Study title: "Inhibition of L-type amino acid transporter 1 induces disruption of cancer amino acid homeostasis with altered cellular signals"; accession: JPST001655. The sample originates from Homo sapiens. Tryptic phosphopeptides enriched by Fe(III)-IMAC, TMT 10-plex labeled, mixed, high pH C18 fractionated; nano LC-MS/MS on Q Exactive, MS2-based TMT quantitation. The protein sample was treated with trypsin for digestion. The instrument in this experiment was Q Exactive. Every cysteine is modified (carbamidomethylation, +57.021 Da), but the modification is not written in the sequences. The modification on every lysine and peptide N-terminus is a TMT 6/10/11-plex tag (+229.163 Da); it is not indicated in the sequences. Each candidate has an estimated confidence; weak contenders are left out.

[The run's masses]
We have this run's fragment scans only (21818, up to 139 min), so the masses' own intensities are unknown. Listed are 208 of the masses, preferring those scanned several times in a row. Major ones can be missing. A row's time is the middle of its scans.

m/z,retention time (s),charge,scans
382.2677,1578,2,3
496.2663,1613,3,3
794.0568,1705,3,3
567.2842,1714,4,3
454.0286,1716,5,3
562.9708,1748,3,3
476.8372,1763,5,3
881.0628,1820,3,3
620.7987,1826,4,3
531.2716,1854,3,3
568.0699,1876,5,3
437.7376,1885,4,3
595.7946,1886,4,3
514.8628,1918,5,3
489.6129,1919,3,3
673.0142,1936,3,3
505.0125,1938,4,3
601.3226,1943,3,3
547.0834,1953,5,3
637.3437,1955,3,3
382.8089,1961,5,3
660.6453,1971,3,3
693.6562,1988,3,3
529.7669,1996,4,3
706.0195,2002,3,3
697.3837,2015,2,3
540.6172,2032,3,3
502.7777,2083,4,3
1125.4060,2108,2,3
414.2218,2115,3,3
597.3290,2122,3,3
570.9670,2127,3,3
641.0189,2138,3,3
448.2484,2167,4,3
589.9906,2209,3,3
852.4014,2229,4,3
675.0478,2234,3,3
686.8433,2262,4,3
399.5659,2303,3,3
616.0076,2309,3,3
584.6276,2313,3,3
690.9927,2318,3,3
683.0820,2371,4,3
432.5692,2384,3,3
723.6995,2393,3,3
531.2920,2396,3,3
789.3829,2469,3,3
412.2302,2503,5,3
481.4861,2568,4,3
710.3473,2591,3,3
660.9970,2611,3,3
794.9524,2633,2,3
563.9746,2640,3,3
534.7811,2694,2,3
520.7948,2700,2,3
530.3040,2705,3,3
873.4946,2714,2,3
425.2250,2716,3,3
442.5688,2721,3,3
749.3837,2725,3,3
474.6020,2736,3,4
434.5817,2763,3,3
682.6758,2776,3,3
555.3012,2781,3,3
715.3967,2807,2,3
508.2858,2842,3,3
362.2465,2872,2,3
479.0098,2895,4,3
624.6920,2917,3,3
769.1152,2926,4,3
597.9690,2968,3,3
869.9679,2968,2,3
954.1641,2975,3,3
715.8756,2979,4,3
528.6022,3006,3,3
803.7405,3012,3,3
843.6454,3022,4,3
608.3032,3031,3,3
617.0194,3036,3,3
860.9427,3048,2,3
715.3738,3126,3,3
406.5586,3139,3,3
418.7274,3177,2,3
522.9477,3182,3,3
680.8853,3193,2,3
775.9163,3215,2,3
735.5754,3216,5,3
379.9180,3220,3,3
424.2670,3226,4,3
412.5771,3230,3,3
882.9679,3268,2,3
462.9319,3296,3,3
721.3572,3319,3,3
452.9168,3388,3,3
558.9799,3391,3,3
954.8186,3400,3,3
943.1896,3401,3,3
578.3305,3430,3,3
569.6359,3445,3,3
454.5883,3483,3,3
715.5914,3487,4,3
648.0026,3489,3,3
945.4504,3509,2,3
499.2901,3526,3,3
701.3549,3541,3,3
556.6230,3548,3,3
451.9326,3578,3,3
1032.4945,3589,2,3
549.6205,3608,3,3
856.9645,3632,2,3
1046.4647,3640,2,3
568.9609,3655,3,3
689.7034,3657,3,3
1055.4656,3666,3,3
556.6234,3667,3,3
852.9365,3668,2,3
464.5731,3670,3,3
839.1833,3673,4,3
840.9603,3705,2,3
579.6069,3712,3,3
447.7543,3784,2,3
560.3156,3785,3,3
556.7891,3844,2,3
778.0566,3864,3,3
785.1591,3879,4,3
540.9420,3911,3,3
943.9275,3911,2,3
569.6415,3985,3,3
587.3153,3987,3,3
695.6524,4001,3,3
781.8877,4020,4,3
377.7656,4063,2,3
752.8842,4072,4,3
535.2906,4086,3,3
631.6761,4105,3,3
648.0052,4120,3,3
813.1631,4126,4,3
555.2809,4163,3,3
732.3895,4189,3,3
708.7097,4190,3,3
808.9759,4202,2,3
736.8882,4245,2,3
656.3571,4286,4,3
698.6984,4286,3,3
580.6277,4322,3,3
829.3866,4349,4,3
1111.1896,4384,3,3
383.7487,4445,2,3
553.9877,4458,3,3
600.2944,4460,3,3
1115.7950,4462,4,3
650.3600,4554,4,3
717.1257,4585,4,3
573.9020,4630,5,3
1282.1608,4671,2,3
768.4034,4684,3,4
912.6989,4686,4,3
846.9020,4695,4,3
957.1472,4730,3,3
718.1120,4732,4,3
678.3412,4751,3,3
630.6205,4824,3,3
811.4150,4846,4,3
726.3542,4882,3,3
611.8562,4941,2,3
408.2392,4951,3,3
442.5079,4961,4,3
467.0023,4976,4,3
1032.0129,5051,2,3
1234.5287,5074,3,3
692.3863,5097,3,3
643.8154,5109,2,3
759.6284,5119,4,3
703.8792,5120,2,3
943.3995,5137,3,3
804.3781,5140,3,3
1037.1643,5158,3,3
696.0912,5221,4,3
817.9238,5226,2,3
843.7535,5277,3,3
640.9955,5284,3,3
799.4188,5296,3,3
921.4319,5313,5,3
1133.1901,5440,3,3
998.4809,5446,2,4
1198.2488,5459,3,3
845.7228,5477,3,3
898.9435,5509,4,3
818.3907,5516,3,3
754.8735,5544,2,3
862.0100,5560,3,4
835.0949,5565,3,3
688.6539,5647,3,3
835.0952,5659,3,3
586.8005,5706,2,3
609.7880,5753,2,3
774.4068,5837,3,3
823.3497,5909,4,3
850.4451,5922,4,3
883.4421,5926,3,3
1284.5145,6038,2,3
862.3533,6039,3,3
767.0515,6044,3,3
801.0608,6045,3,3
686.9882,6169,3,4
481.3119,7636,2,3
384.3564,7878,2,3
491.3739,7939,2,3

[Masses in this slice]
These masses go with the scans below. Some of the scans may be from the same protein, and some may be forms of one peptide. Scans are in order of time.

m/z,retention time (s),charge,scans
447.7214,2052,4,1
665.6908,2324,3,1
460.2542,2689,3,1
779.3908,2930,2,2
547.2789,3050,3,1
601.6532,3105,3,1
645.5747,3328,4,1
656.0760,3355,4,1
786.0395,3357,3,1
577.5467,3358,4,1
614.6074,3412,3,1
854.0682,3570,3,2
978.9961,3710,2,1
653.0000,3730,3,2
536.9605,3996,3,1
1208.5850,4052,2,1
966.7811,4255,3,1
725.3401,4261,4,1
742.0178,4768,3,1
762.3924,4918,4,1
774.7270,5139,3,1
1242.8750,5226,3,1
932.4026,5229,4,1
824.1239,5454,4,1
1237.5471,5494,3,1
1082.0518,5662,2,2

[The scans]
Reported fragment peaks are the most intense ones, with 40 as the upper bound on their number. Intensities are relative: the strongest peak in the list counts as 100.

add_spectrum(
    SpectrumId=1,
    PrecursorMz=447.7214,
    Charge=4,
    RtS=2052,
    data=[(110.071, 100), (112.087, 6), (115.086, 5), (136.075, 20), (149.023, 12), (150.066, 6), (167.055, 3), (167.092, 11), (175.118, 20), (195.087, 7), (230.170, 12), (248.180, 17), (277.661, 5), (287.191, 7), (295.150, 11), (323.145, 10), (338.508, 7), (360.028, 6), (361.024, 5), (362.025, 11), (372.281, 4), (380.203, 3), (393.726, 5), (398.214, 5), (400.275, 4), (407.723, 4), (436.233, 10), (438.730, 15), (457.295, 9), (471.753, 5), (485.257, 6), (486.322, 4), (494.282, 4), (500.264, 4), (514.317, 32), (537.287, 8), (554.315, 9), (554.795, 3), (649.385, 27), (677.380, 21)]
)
Proposed peptides:
* GLGGYHGAGHPS(ph)GRR | secure, 99%
Peaks accounted for: 110.07: imm. H; 514.32: b4; 649.39: a5; 677.38: b5; 136.08: imm. Y; 175.12: y1; 438.73: y9-H3PO4(2+); 230.17: tag ion; 167.09: int(HG-CO); 323.15: int(HGAG); 436.23: b7(2+); 554.32: y5-H3PO4; 457.30: b3; 287.19: b1; 195.09: int(HG); 112.09: imm. R-NH3; 277.66: y5-H3PO4(2+); 471.75: b8(2+); 407.72: b6(2+); 400.28: b2; 486.32: a4; 500.26: b9(2+); 372.28: a2

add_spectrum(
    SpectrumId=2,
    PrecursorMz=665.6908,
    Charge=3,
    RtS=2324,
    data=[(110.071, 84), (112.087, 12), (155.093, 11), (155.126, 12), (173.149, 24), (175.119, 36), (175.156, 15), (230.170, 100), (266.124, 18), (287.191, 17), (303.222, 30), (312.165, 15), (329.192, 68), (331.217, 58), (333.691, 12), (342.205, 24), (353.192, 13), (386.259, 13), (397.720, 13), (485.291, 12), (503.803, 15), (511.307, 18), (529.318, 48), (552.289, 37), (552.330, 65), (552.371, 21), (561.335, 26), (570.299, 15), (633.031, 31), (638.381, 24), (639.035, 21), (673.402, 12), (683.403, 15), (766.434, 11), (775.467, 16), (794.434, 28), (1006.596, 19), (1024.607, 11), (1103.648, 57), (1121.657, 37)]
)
Proposed peptides:
* TPTHQPPKPGS(ph)PGR | secure, 99%
Peaks accounted for: 230.17: tag ion; 110.07: imm. H; 329.19: y3; 552.33: y9-H3PO4(2+); 331.22: b1; 1103.65: y9-H3PO4; 529.32: b3; 552.29: y6-H3PO4; 175.12: y1; 633.03: p-H3PO4(3+); 303.22: a1; 794.43: b5; 552.37: int(PPK); 1006.60: y8-H3PO4; 266.12: int(HQ); 511.31: b3-H2O; 503.80: y8-H3PO4(2+); 312.17: y3-NH3; 397.72: b5(2+); 333.69: b4(2+); 112.09: imm. R-NH3; 673.40: b8(2+); 766.43: a5

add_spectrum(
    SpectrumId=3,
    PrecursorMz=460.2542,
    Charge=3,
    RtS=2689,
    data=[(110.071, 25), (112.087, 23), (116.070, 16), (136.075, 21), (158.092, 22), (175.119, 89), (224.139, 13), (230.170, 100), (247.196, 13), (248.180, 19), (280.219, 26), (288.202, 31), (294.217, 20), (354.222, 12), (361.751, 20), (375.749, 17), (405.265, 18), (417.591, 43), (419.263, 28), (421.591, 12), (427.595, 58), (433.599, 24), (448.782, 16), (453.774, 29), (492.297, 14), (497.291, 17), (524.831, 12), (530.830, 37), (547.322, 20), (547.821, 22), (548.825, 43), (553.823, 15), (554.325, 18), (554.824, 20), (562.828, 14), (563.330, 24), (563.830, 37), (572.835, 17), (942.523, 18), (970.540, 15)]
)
Proposed peptides:
* KYSS(ph)SLR | uncertain, 50%
* KYSSS(ph)LR | uncertain, 40%
* KYS(ph)SSLR | outside chance, 5%
The doubt is over which residue is modified.
Fragments explained for the first candidate: 230.17: tag ion; 175.12: y1; 427.60: p-H3PO4(3+); 288.20: y2; 453.77: b4-H3PO4(2+); 419.26: b3(2+); 112.09: imm. R-NH3; 158.09: y1-NH3; 136.08: imm. Y; 294.22: b1(2+); 375.75: b2(2+); 497.29: b5-H3PO4(2+)

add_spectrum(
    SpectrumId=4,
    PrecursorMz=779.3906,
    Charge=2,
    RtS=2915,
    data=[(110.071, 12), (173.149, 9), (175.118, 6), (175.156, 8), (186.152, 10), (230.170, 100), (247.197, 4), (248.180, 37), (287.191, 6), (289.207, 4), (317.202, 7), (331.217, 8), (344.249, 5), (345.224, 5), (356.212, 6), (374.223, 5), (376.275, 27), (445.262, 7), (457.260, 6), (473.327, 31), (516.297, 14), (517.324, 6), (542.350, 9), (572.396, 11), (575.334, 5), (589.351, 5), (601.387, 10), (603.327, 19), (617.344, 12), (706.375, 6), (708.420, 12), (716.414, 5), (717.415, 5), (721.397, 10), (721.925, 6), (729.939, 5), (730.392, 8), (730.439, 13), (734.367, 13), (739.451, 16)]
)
Proposed peptides:
* SGAASMPSS(ph)PK | probable, 90%
* SGAASMPS(ph)SPK | outside chance, 10%
The doubt is over which residue is modified.
Fragments explained for the first candidate: 230.17: tag ion; 473.33: y2; 376.28: y1; 603.33: b5; 516.30: b4; 734.37: b6; 542.35: y3-H3PO4; 445.26: b3; 317.20: b1; 706.38: a6; 356.21: b2-H2O; 374.22: b2; 575.33: a5; 289.21: a1

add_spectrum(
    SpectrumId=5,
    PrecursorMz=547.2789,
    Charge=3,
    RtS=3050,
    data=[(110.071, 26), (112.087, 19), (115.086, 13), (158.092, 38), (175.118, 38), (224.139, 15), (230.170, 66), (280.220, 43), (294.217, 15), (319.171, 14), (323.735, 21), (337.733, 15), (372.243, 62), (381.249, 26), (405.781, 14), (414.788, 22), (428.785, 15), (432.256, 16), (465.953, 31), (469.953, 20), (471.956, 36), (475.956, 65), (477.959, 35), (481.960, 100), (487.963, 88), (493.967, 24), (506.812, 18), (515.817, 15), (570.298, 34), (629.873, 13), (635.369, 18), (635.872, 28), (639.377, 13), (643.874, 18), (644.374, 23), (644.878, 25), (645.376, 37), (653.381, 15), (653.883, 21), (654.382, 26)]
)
Proposed peptides:
* KSS(ph)ISS(ph)ISGR | uncertain, 55%
* KSS(ph)IS(ph)SISGR | outside chance, 25%
* KSSIS(ph)S(ph)ISGR | outside chance, 5%
* KS(ph)SISS(ph)ISGR | outside chance, 5%
The doubt is over which residue is modified.
Fragments explained for the first candidate: 230.17: tag ion; 372.24: b3-H3PO4(2+); 175.12: y1; 158.09: y1-NH3; 112.09: imm. R-NH3; 432.26: y4; 294.22: b1(2+); 428.79: b4-H3PO4(2+); 337.73: b2(2+); 319.17: y3

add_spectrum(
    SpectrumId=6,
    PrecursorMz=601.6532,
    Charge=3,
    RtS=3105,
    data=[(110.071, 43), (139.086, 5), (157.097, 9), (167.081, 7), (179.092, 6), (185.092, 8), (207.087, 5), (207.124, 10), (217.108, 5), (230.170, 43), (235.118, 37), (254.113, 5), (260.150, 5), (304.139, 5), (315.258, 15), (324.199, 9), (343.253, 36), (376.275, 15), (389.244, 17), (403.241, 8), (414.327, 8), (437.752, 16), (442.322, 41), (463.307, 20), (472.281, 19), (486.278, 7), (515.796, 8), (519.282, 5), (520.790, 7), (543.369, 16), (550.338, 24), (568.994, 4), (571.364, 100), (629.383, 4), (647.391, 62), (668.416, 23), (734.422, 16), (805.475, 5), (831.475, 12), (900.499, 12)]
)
Proposed peptides:
* LVEPHS(ph)PSPSSK | secure, 99%
Peaks accounted for: 571.36: b3; 647.39: y4; 230.17: tag ion; 110.07: imm. H; 442.32: b2; 235.12: int(PH); 343.25: b1; 550.34: y3; 668.42: b4; 463.31: y2; 437.75: b6-H3PO4(2+); 734.42: y5; 543.37: a3; 376.28: y1; 315.26: a1; 900.50: y7-H3PO4; 831.48: y6; 207.12: int(PH-CO); 324.20: y4(2+); 157.10: int(PS-CO); 414.33: a2; 403.24: b5(2+); 185.09: int(PS); 167.08: int(PS-H2O); 486.28: b7-H3PO4(2+); 519.28: y8-H3PO4(2+); 805.48: b5; 629.38: y4-H2O; 568.99: p-H3PO4(3+)

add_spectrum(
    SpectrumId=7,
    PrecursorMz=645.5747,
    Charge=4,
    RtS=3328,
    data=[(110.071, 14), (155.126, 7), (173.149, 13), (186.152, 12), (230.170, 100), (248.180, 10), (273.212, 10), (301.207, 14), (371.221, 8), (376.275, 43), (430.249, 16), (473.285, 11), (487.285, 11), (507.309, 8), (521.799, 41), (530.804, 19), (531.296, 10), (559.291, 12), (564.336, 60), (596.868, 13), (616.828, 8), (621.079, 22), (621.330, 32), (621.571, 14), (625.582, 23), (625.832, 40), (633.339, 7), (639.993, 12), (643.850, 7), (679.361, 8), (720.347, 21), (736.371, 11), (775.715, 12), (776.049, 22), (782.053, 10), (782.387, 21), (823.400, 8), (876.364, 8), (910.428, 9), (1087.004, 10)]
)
Proposed peptides:
* AEEGKS(ph)PFRESSGDGMK | probable, 90%
Peaks accounted for: 230.17: tag ion; 564.34: y3; 376.28: y1; 521.80: b6-H3PO4(2+); 621.33: p-H3PO4(4+) 13C; 621.08: p-H3PO4(4+); 430.25: b2; 301.21: b1; 559.29: b3; 487.29: b5(2+); 273.21: a1; 531.30: a3; 679.36: y4

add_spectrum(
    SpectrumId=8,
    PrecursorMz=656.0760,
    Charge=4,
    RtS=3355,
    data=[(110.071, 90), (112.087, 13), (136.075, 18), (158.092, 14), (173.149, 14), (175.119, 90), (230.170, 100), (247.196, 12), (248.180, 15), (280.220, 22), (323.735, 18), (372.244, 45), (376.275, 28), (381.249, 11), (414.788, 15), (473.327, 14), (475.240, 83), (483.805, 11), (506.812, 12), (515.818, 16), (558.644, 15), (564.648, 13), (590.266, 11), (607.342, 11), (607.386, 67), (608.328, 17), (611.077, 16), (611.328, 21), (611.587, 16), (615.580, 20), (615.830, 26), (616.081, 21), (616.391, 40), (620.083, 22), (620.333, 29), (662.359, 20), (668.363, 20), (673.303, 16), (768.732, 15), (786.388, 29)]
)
Proposed peptides:
* KSSISS(ph)ISGRDDLM(ox)DYHR | outside chance, 35%
* KSS(ph)ISSISGRDDLM(ox)DYHR | outside chance, 20%
* KSSIS(ph)SISGRDDLM(ox)DYHR | outside chance, 20%
* KSSISSIS(ph)GRDDLM(ox)DYHR | outside chance, 5%
The doubt is over which residue is modified.
Fragments explained for the first candidate: 230.17: tag ion; 175.12: y1; 110.07: imm. H; 475.24: y3; 372.24: b3-H2O(2+); 786.39: y6-CH4SO; 136.08: imm. Y; 515.82: b6-H3PO4(2+); 673.30: y5-CH4SO; 158.09: y1-NH3; 112.09: imm. R-NH3; 381.25: b3(2+); 590.27: y4

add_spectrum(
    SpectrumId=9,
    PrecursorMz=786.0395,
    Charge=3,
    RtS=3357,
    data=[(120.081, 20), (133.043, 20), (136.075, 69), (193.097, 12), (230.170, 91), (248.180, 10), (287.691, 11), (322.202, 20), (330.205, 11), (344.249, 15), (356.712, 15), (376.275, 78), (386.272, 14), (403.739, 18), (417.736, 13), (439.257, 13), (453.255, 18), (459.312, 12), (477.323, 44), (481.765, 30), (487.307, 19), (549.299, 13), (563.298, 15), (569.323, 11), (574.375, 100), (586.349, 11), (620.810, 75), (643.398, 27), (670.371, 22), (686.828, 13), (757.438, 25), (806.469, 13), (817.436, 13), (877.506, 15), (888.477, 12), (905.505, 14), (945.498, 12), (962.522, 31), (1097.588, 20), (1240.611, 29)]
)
Proposed peptides:
* RAETFAGYDCTNS(ph)PTK | secure, 99%
Peaks accounted for: 574.38: y3; 230.17: tag ion; 376.28: y1; 620.81: b9(2+); 136.08: imm. Y; 477.32: y2; 962.52: b7; 481.77: b7(2+); 1240.61: b9; 643.40: y4-H3PO4; 757.44: y5-H3PO4; 670.37: b4-NH3; 120.08: imm. F; 322.20: y4-H3PO4(2+); 133.04: imm. C(cam); 453.26: b6(2+); 563.30: b8(2+); 877.51: a6; 905.51: b6; 386.27: b1; 417.74: b5(2+); 817.44: b5-NH3; 945.50: b7-NH3; 459.31: y2-H2O; 888.48: b6-NH3; 586.35: b3; 569.32: b3-NH3; 287.69: y3(2+)

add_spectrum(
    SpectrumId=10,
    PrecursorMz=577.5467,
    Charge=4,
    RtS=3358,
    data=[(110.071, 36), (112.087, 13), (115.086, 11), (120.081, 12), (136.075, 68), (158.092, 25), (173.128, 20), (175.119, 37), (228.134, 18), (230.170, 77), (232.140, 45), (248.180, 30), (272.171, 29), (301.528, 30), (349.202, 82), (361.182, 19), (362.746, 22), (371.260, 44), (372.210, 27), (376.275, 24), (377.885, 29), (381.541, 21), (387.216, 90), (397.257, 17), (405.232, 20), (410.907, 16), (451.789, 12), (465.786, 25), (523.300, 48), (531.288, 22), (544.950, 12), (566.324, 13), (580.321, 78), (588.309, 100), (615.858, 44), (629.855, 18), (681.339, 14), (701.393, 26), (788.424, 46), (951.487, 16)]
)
Proposed peptides:
* HKS(ph)HDNVYSLGGLEGR | secure, 99%
Peaks accounted for: 588.31: y6; 580.32: b6-H3PO4(2+); 230.17: tag ion; 136.08: imm. Y; 523.30: b5-H3PO4(2+); 788.42: y8; 232.14: y2; 175.12: y1; 110.07: imm. H; 701.39: y7; 158.09: y1-NH3; 465.79: b4-H3PO4(2+); 362.75: b2(2+); 531.29: y5; 361.18: y3; 629.86: b7-H3PO4(2+); 228.13: int(LGG); 397.26: b3-H3PO4(2+); 951.49: y9; 112.09: imm. R-NH3

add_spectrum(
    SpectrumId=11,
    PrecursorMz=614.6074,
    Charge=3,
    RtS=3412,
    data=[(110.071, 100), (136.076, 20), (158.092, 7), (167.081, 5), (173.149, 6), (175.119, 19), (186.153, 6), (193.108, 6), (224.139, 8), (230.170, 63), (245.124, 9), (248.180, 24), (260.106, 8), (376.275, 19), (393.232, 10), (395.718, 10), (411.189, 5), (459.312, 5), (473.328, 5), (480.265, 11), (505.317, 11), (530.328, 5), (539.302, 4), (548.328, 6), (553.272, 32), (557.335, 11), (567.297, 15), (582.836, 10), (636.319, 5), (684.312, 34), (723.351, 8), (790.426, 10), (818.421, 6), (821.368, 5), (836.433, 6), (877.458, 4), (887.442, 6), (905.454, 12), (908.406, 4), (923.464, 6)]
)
Proposed peptides:
* YSSS(ph)SLSHMGAYSR | uncertain, 50%
* YSSSS(ph)LSHMGAYSR | uncertain, 45%
The doubt is over which residue is modified.
Fragments explained for the first candidate: 110.07: imm. H; 230.17: tag ion; 684.31: y6; 553.27: y5; 136.08: imm. Y; 175.12: y1; 567.30: b3; 480.27: b2; 393.23: b1; 245.12: y2-NH3; 260.11: int(MGA); 723.35: b5-H3PO4; 158.09: y1-NH3; 923.46: b7-H3PO4; 836.43: b6-H3PO4; 821.37: y7; 411.19: y7(2+); 636.32: b4-H3PO4; 908.41: y8; 539.30: a3

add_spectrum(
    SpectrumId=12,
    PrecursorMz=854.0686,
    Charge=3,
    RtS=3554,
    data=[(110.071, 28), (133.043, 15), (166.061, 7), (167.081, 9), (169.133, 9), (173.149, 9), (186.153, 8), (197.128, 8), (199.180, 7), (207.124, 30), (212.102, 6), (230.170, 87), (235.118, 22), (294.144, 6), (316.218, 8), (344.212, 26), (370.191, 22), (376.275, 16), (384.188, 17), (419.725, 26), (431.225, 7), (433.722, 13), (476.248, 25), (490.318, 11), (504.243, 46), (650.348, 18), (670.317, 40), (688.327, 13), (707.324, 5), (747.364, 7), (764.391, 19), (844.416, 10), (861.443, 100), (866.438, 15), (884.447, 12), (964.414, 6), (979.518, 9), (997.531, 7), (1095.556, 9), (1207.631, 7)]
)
Proposed peptides:
* NCPS(ph)PVLIDCPHPNCNK | secure, 99%
Peaks accounted for: 861.44: y5; 230.17: tag ion; 504.24: b2; 670.32: b4-H3PO4; 207.12: int(PH-CO); 110.07: imm. H; 344.21: b1; 476.25: a2; 235.12: int(PH); 764.39: y4; 650.35: y3; 376.28: y1; 866.44: b6-H3PO4; 133.04: imm. C(cam); 490.32: y2; 844.42: y5-NH3; 169.13: int(PV-CO); 979.52: b7-H3PO4; 1095.56: y7; 197.13: int(PV); 316.22: a1; 1207.63: b9-H3PO4; 747.36: y4-NH3; 431.23: y5(2+); 964.41: b6; 212.10: int(PN)

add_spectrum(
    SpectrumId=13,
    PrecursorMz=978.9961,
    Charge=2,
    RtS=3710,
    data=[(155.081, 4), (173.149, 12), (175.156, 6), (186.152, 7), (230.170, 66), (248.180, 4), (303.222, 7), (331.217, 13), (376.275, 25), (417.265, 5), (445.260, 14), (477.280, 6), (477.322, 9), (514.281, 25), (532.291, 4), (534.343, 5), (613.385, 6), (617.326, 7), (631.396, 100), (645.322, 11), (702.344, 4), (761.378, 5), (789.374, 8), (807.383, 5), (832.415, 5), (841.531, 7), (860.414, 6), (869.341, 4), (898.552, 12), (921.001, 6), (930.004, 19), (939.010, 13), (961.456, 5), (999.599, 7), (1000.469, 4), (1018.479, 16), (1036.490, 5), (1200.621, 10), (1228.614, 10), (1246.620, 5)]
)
Proposed peptides:
* TNS(ph)MGSATGPLPGTK | probable, 85%
* TNSMGS(ph)ATGPLPGTK | outside chance, 10%
The doubt is over which residue is modified.
Fragments explained for the first candidate: 631.40: y4; 230.17: tag ion; 376.28: y1; 514.28: b3-H3PO4; 930.00: p-H3PO4(2+); 1018.48: b9-H3PO4; 445.26: b2; 331.22: b1; 898.55: y7; 645.32: b4-H3PO4; 1228.61: b11-H3PO4; 477.32: y2; 789.37: b6-H3PO4; 999.60: y8; 303.22: a1; 841.53: y6; 860.41: b7-H3PO4; 613.39: y4-H2O; 961.46: b8-H3PO4; 534.34: y3; 417.27: a2; 869.34: b6-H2O; 155.08: int(GP); 702.34: b5-H3PO4

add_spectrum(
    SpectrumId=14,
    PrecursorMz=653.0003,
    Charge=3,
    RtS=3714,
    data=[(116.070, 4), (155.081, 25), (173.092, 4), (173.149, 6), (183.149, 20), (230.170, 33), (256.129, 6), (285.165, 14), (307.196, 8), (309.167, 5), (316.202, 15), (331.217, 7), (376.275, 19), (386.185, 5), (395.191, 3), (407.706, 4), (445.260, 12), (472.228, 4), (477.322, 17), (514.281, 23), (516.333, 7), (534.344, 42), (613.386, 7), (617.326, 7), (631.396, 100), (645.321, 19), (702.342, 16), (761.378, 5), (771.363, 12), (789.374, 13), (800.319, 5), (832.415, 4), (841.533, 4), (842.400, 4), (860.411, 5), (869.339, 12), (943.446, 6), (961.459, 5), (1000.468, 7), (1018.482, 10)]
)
The same neutral mass as scan 13, in a different charge state and at about the same time. Shared peaks include scan 13's b1, b2, y1, y2, y3, y4 and y6.
Proposed peptides:
* TNS(ph)MGSATGPLPGTK | secure, 99%
Peaks accounted for: 631.40: y4; 534.34: y3; 230.17: tag ion; 155.08: int(GP); 514.28: b3-H3PO4; 376.28: y1; 645.32: b4-H3PO4; 477.32: y2; 702.34: b5-H3PO4; 316.20: y4(2+); 789.37: b6-H3PO4; 869.34: b6-H2O; 445.26: b2; 1018.48: b9-H3PO4; 307.20: y4-H2O(2+); 613.39: y4-H2O; 331.22: b1; 516.33: y3-H2O; 256.13: int(TGP); 860.41: b7-H3PO4; 800.32: b5; 961.46: b8-H3PO4; 841.53: y6; 173.09: int(AT)

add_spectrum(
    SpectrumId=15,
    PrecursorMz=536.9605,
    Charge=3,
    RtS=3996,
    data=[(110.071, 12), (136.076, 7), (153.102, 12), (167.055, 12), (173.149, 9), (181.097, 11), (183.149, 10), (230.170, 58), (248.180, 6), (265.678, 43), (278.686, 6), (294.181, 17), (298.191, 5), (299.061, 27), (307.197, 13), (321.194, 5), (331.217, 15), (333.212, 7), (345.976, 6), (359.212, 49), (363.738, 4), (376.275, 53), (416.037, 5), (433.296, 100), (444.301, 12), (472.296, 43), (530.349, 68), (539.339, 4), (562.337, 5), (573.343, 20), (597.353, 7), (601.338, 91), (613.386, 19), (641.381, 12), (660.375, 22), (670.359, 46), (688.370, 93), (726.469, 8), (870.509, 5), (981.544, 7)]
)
Proposed peptides:
* ELESPLT(ph)PGK | secure, 99%
Peaks accounted for: 433.30: y2; 688.37: b4; 601.34: b3; 530.35: y3; 230.17: tag ion; 376.28: y1; 359.21: b1; 670.36: b4-H2O; 472.30: b2; 265.68: y3(2+); 660.38: a4; 573.34: a3; 613.39: y4-H3PO4; 331.22: a1; 307.20: y4-H3PO4(2+); 444.30: a2; 726.47: y5-H3PO4; 981.54: b7-H3PO4; 363.74: y5-H3PO4(2+)

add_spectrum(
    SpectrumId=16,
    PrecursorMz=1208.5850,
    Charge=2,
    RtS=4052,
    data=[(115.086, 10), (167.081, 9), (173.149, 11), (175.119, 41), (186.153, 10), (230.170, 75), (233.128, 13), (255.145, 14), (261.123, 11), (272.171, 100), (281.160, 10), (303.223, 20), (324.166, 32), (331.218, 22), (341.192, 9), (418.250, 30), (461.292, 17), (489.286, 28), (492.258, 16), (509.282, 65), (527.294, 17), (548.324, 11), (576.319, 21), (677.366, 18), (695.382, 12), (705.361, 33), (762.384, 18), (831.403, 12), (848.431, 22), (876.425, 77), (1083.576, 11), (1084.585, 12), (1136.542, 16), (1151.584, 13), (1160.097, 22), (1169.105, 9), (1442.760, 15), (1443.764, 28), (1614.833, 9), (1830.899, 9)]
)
Proposed peptides:
* TSASEGNPYVSSTLSVPAS(ph)PR | favoured, 75%
* TSASEGNPYVSSTLS(ph)VPASPR | outside chance, 15%
The doubt is over which residue is modified.
Fragments explained for the first candidate: 272.17: y2; 876.43: b7; 230.17: tag ion; 509.28: y5-H3PO4; 175.12: y1; 705.36: b5; 418.25: b2; 489.29: b3; 331.22: b1; 848.43: a7; 576.32: b4; 303.22: a1; 762.38: b6; 677.37: a5; 461.29: a3; 1136.54: b9; 1442.76: y14-H3PO4; 255.15: y2-NH3; 233.13: int(PY-CO); 695.38: y7-H3PO4; 1084.59: y11-H3PO4 13C; 548.32: a4; 1083.58: y11-H3PO4; 261.12: int(PY); 341.19: y3-H3PO4

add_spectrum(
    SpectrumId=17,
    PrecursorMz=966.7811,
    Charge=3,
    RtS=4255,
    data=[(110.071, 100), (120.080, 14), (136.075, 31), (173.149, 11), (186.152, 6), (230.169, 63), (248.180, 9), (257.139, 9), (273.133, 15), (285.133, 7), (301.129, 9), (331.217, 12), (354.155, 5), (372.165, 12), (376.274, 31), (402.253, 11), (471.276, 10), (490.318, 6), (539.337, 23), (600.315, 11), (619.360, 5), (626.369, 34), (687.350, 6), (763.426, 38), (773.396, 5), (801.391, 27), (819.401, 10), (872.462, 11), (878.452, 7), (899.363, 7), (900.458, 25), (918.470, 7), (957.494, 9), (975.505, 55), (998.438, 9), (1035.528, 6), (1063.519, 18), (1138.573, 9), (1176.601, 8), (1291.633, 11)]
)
Proposed peptides:
* TAS(ph)ESNVYLNSFHYPDHSYK picked at isotope +1 | probable, 85%
* TASES(ph)NVYLNSFHYPDHSYK picked at isotope +1 | outside chance, 15%
The doubt is over which residue is modified.
Fragments explained for the first candidate: 110.07: imm. H; 230.17: tag ion; 975.51: y6; 763.43: y4; 626.37: y3; 136.08: imm. Y; 376.27: y1; 801.39: b6-H3PO4; 900.46: b7-H3PO4; 539.34: y2; 1063.52: b8-H3PO4; 273.13: int(HY-CO); 120.08: imm. F; 372.17: int(SFH); 331.22: b1; 600.32: b4-H3PO4; 402.25: b2; 471.28: b3-H3PO4; 1138.57: y7; 957.49: y6-H2O; 257.14: int(FH-CO); 301.13: int(HY); 998.44: b7; 1176.60: b9-H3PO4; 878.45: y5; 899.36: b6; 285.13: int(FH); 687.35: b5-H3PO4; 354.16: int(SFH-H2O)

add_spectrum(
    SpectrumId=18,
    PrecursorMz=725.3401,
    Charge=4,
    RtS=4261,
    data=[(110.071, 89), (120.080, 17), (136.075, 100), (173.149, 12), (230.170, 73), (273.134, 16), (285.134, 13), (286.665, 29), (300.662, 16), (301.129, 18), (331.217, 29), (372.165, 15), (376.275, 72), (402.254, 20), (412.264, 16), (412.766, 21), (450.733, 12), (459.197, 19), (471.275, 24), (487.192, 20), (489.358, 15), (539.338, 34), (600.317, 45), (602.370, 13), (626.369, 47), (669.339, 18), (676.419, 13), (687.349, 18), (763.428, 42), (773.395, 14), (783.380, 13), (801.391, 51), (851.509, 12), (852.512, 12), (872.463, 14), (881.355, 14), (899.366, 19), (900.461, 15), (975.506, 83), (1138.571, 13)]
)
Proposed peptides:
* TAS(ph)ESNVYLNSFHYPDHSYK picked at isotope +1 | uncertain, 50%
* TAS(ph)ESNVYLN(deam)SFHYPDHSYK | uncertain, 50%
A deamidated peptide is hard to tell from a heavier isotope of the unmodified one.
Fragments explained for the first candidate: 136.08: imm. Y; 110.07: imm. H; 975.51: y6; 230.17: tag ion; 376.28: y1; 801.39: b6-H3PO4; 626.37: y3; 600.32: b4-H3PO4; 763.43: y4; 539.34: y2; 331.22: b1; 471.28: b3-H3PO4; 402.25: b2; 899.37: b6; 687.35: b5-H3PO4; 301.13: int(HY); 120.08: imm. F; 273.13: int(HY-CO); 900.46: b7-H3PO4; 372.17: int(SFH); 881.36: b6-H2O; 1138.57: y7; 285.13: int(FH)

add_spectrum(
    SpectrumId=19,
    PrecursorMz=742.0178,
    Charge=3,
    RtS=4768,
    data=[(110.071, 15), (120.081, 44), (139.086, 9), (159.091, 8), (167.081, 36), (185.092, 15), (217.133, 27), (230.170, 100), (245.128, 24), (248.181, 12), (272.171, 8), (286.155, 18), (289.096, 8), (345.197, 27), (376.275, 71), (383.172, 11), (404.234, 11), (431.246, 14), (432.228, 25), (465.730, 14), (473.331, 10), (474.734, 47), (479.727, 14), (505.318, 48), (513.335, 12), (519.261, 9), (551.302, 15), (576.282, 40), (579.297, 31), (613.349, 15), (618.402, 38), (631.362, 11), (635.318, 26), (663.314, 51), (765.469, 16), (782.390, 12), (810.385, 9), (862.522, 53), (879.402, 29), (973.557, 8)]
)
Proposed peptides:
* DSSGSFS(ph)PCQPFLEK | secure, 99%
Peaks accounted for: 230.17: tag ion; 376.28: y1; 862.52: y5; 663.31: b5; 505.32: y2; 120.08: imm. F; 576.28: b4; 618.40: y3; 879.40: b7-H3PO4; 217.13: int(PF-CO); 345.20: b1; 635.32: a5; 432.23: b2; 245.13: int(PF); 765.47: y4; 782.39: a6; 404.23: a2; 810.39: b6; 519.26: b3; 973.56: y6-NH3; 289.10: int(CQ)

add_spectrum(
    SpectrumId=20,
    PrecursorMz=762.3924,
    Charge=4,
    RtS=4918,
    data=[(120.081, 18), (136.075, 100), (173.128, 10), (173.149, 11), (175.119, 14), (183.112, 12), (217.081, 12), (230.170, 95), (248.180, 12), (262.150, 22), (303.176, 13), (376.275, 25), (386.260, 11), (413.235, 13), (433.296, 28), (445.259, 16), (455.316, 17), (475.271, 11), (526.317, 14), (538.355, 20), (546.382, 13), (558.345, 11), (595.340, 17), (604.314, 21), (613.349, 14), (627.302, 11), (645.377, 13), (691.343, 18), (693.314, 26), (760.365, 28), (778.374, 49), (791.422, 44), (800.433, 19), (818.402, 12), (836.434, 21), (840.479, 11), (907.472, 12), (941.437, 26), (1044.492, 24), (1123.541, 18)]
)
Proposed peptides:
* ASSESSYLSILPKT(ph)PEGISEEQR | favoured, 80%
* ASSESSYLS(ph)ILPKTPEGISEEQR | outside chance, 10%
The doubt is over which residue is modified.
Fragments explained for the first candidate: 136.08: imm. Y; 230.17: tag ion; 778.37: b6; 791.42: y12-H3PO4(2+); 760.37: b6-H2O; 941.44: b7; 1044.49: y9; 604.31: b4; 1123.54: b9-H2O; 691.34: b5; 455.32: int(PK); 175.12: y1; 303.18: y2; 818.40: y7; 217.08: int(SE); 475.27: b3

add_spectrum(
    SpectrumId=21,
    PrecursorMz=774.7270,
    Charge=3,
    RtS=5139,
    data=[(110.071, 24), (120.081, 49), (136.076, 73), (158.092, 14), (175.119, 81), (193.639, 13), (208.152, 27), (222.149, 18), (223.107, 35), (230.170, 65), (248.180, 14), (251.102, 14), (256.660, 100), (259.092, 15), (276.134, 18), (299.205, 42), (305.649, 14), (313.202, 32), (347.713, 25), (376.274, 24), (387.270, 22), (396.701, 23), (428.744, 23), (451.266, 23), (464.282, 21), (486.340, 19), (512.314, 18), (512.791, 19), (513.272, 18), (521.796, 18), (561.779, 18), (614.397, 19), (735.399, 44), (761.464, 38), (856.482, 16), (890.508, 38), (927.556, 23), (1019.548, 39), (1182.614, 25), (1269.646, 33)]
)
Proposed peptides:
* RGS(ph)ISSGVSYEEFQVLVR | secure, 99%
Peaks accounted for: 256.66: b3-H3PO4(2+); 175.12: y1; 136.08: imm. Y; 230.17: tag ion; 120.08: imm. F; 1019.55: y8; 761.46: y6; 890.51: y7; 223.11: int(SY-CO); 1269.65: y10; 313.20: b4-H3PO4(2+); 1182.61: y9; 428.74: b7-H3PO4(2+); 396.70: b5-H2O(2+); 387.27: y3; 614.40: y5; 486.34: y4; 521.80: b9-H3PO4(2+); 222.15: b2(2+); 276.13: int(FQ); 512.31: b3-H3PO4; 561.78: b9-H2O(2+); 856.48: b7-H3PO4; 259.09: int(EE); 251.10: int(SY); 158.09: y1-NH3; 305.65: b3(2+); 193.64: b1(2+)

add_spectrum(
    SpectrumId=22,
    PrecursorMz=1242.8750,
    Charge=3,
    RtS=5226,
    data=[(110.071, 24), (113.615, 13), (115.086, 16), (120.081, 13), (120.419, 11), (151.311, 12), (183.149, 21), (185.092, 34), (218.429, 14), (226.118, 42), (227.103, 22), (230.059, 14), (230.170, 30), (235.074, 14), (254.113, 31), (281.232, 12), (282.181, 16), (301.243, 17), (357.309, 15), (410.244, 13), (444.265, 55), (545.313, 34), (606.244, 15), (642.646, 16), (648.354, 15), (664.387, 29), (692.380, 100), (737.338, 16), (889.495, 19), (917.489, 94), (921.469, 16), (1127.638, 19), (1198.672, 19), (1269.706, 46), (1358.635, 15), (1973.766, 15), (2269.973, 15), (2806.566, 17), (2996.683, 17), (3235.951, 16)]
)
Proposed peptides:
* VDTFPQPLAAPQCHTLLAPEM(ox)EDNEM(ox)SCS(ph)P | favoured, 70%
* VDTFPQPLAAPQCHTLLAPEM(ox)EDNEM(ox)S(ph)CSP | outside chance, 10%
* VDTFPQPLAAPQCHT(ph)LLAPEM(ox)EDNEM(ox)SCSP | outside chance, 10%
The doubt is over which residue is modified.
Fragments explained for the first candidate: 692.38: b4; 917.49: b6; 444.27: b2; 1269.71: b10; 226.12: int(PQ); 545.31: b3; 185.09: y2-H3PO4; 230.17: tag ion; 664.39: a4; 110.07: imm. H; 227.10: int(PE); 1127.64: b8; 1198.67: b9; 889.50: a6; 301.24: a1; 737.34: int(PQCHTL); 282.18: int(PLA); 235.07: int(M(ox)S); 120.08: imm. F

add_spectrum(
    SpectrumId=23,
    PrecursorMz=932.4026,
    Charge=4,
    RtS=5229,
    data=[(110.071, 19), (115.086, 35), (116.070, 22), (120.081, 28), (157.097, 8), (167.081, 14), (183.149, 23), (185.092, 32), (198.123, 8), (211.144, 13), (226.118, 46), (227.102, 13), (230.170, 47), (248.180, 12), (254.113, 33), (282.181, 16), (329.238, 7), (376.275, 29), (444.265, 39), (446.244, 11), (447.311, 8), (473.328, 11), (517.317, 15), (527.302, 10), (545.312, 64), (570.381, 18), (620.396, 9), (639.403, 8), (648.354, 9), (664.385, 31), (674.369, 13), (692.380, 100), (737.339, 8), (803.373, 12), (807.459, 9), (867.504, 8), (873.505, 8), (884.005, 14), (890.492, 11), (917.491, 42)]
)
Proposed peptides:
* VDTFPQPLAAPQCHTLLAPEM(ox)EDNEM(ox)SCS(ph)P | uncertain, 45%
* VDTFPQPLAAPQCHTLLAPEM(ox)EDNEM(ox)S(ph)CSP | outside chance, 10%
* VDTFPQPLAAPQCHT(ph)LLAPEM(ox)EDNEM(ox)SCSP | outside chance, 5%
The doubt is over which residue is modified.
Fragments explained for the first candidate: 692.38: b4; 545.31: b3; 230.17: tag ion; 226.12: int(PQ); 917.49: b6; 444.27: b2; 185.09: y2-H3PO4; 664.39: a4; 120.08: imm. F; 183.15: int(PL-CO); 116.07: y1; 110.07: imm. H; 282.18: int(PLA); 517.32: a3; 211.14: int(PL); 227.10: int(PE); 674.37: b4-H2O; 527.30: b3-H2O; 737.34: int(PQCHTL); 198.12: int(PQ-CO); 329.24: b1

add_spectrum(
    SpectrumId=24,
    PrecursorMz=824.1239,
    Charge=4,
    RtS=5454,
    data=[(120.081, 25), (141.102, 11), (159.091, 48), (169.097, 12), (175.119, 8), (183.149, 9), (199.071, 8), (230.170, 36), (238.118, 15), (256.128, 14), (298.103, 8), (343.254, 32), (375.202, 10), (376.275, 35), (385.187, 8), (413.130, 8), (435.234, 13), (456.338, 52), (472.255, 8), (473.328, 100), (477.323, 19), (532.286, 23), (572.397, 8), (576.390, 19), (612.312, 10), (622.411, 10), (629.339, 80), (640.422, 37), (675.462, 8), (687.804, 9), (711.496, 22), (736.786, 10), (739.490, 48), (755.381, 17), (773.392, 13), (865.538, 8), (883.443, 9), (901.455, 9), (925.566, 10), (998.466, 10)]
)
Proposed peptides: no peptide assigned

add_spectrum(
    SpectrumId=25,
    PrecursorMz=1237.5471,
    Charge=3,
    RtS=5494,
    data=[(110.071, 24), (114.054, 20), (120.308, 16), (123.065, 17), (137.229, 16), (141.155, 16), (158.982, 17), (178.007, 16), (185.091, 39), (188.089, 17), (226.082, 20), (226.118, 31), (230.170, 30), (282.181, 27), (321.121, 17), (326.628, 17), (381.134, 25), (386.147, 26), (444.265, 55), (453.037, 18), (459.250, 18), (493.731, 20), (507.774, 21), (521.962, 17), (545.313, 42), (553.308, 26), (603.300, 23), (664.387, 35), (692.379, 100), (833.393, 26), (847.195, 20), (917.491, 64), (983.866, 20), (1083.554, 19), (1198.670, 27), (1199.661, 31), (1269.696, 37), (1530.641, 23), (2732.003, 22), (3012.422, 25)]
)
Proposed peptides:
* VDTFPQPLAAPQCHTLLAPEM(ox)EDNEMSCS(ph)P | uncertain, 45%
* VDTFPQPLAAPQCHT(ph)LLAPEMEDNEM(ox)SCSP | outside chance, 5%
The doubt is over which residue is modified.
Fragments explained for the first candidate: 692.38: b4; 917.49: b6; 444.27: b2; 545.31: b3; 185.09: y2-H3PO4; 1269.70: b10; 664.39: a4; 230.17: tag ion; 1198.67: b9; 282.18: int(PLA); 386.15: int(PQC); 110.07: imm. H

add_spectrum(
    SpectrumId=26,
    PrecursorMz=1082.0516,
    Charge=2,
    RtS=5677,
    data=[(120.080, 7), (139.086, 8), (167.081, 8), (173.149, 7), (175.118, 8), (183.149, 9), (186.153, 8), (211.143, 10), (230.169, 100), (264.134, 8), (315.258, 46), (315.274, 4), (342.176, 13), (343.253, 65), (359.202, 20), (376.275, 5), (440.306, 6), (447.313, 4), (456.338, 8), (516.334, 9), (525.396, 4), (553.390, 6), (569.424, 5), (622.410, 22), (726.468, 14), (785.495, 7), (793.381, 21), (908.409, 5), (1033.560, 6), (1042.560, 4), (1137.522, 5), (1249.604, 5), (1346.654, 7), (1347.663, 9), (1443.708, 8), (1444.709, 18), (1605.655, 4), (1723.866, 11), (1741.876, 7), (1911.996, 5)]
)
Proposed peptides:
* LPLS(ph)PPLVEDSAFEPSR | secure, 99%
Peaks accounted for: 230.17: tag ion; 343.25: b1; 315.26: a1; 622.41: b4-H3PO4; 793.38: y7; 359.20: y3; 342.18: y3-NH3; 211.14: int(PL); 1347.66: y12 13C; 183.15: int(PL-CO); 175.12: y1; 1443.71: y13; 1346.65: y12; 120.08: imm. F; 553.39: b3; 440.31: b2; 1249.60: y11; 908.41: y8; 525.40: a3

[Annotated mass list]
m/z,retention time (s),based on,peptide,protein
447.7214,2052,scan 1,GLGGYHGAGHPS(ph)GRR,PKD2
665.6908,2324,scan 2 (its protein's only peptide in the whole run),TPTHQPPKPGS(ph)PGR,CCDC97 (rests on one peptide)
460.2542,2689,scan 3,KYSS(ph)SLR (site uncertain),PHLDB2
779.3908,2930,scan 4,SGAASMPSS(ph)PK (site uncertain),PHLDB2
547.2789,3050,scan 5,KSS(ph)ISS(ph)ISGR (site uncertain),PHLDB2
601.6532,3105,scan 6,LVEPHS(ph)PSPSSK,ZNF609
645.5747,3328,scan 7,AEEGKS(ph)PFRESSGDGMK,ZNF609
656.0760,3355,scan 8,KSSISS(ph)ISGRDDLM(ox)DYHR (site uncertain),PHLDB2
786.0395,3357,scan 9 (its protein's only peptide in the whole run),RAETFAGYDCTNS(ph)PTK,ARHGEF18 (rests on one peptide)
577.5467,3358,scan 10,HKS(ph)HDNVYSLGGLEGR,PHLDB2
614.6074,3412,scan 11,YSSS(ph)SLSHMGAYSR (site uncertain),PHLDB2
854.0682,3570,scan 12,NCPS(ph)PVLIDCPHPNCNK,ZNF609
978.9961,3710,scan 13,TNS(ph)MGSATGPLPGTK (site uncertain),ZNF609
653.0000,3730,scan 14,TNS(ph)MGSATGPLPGTK,ZNF609
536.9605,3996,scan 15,ELESPLT(ph)PGK,ZNF609
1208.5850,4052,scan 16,TSASEGNPYVSSTLSVPAS(ph)PR (site uncertain),PHLDB2
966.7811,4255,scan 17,TAS(ph)ESNVYLNSFHYPDHSYK picked at isotope +1 (site uncertain),PHLDB2
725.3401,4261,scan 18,TAS(ph)ESNVYLNSFHYPDHSYK picked at isotope +1 (uncertain),PHLDB2
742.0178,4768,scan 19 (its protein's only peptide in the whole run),DSSGSFS(ph)PCQPFLEK,C15orf39 (rests on one peptide)
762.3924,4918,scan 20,ASSESSYLSILPKT(ph)PEGISEEQR (site uncertain),PHLDB2
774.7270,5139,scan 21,RGS(ph)ISSGVSYEEFQVLVR,PKD2
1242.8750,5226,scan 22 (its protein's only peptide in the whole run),VDTFPQPLAAPQCHTLLAPEM(ox)EDNEM(ox)SCS(ph)P (site uncertain),FTSJ1 (rests on one peptide)
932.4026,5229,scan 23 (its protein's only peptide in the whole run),VDTFPQPLAAPQCHTLLAPEM(ox)EDNEM(ox)SCS(ph)P (only a guess),"FTSJ1, if the peptide is right (rests on one peptide)"
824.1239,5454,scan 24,unlabelled,-
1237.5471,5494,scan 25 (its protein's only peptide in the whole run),VDTFPQPLAAPQCHTLLAPEM(ox)EDNEMSCS(ph)P (only a guess),"FTSJ1, if the peptide is right (rests on one peptide)"
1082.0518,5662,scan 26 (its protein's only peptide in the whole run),LPLS(ph)PPLVEDSAFEPSR,MOCS2 (rests on one peptide)

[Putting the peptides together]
- Scans 1 and 21: 2 peptides of Polycystin-2 (PKD2, Q13563). These scans cover residues 140-154 and 827-844 of its 968 residues.
- Scans 3, 4, 5, 8, 10, 11, 16, 17, 18 and 20: 9 peptides of Pleckstrin homology-like domain family B member 2 (PHLDB2, Q86SQ0). These scans cover residues 42-48, 155-170, 196-206, 241-254, 316-336, 413-430, 561-583 and 978-997 of its 1253 residues.
- Scans 6, 7, 12, 13, 14 and 15: 5 peptides of Zinc finger protein 609 (ZNF609, O15014). These scans cover residues 465-479, 488-504, 571-582, 740-749 and 753-769 of its 1411 residues.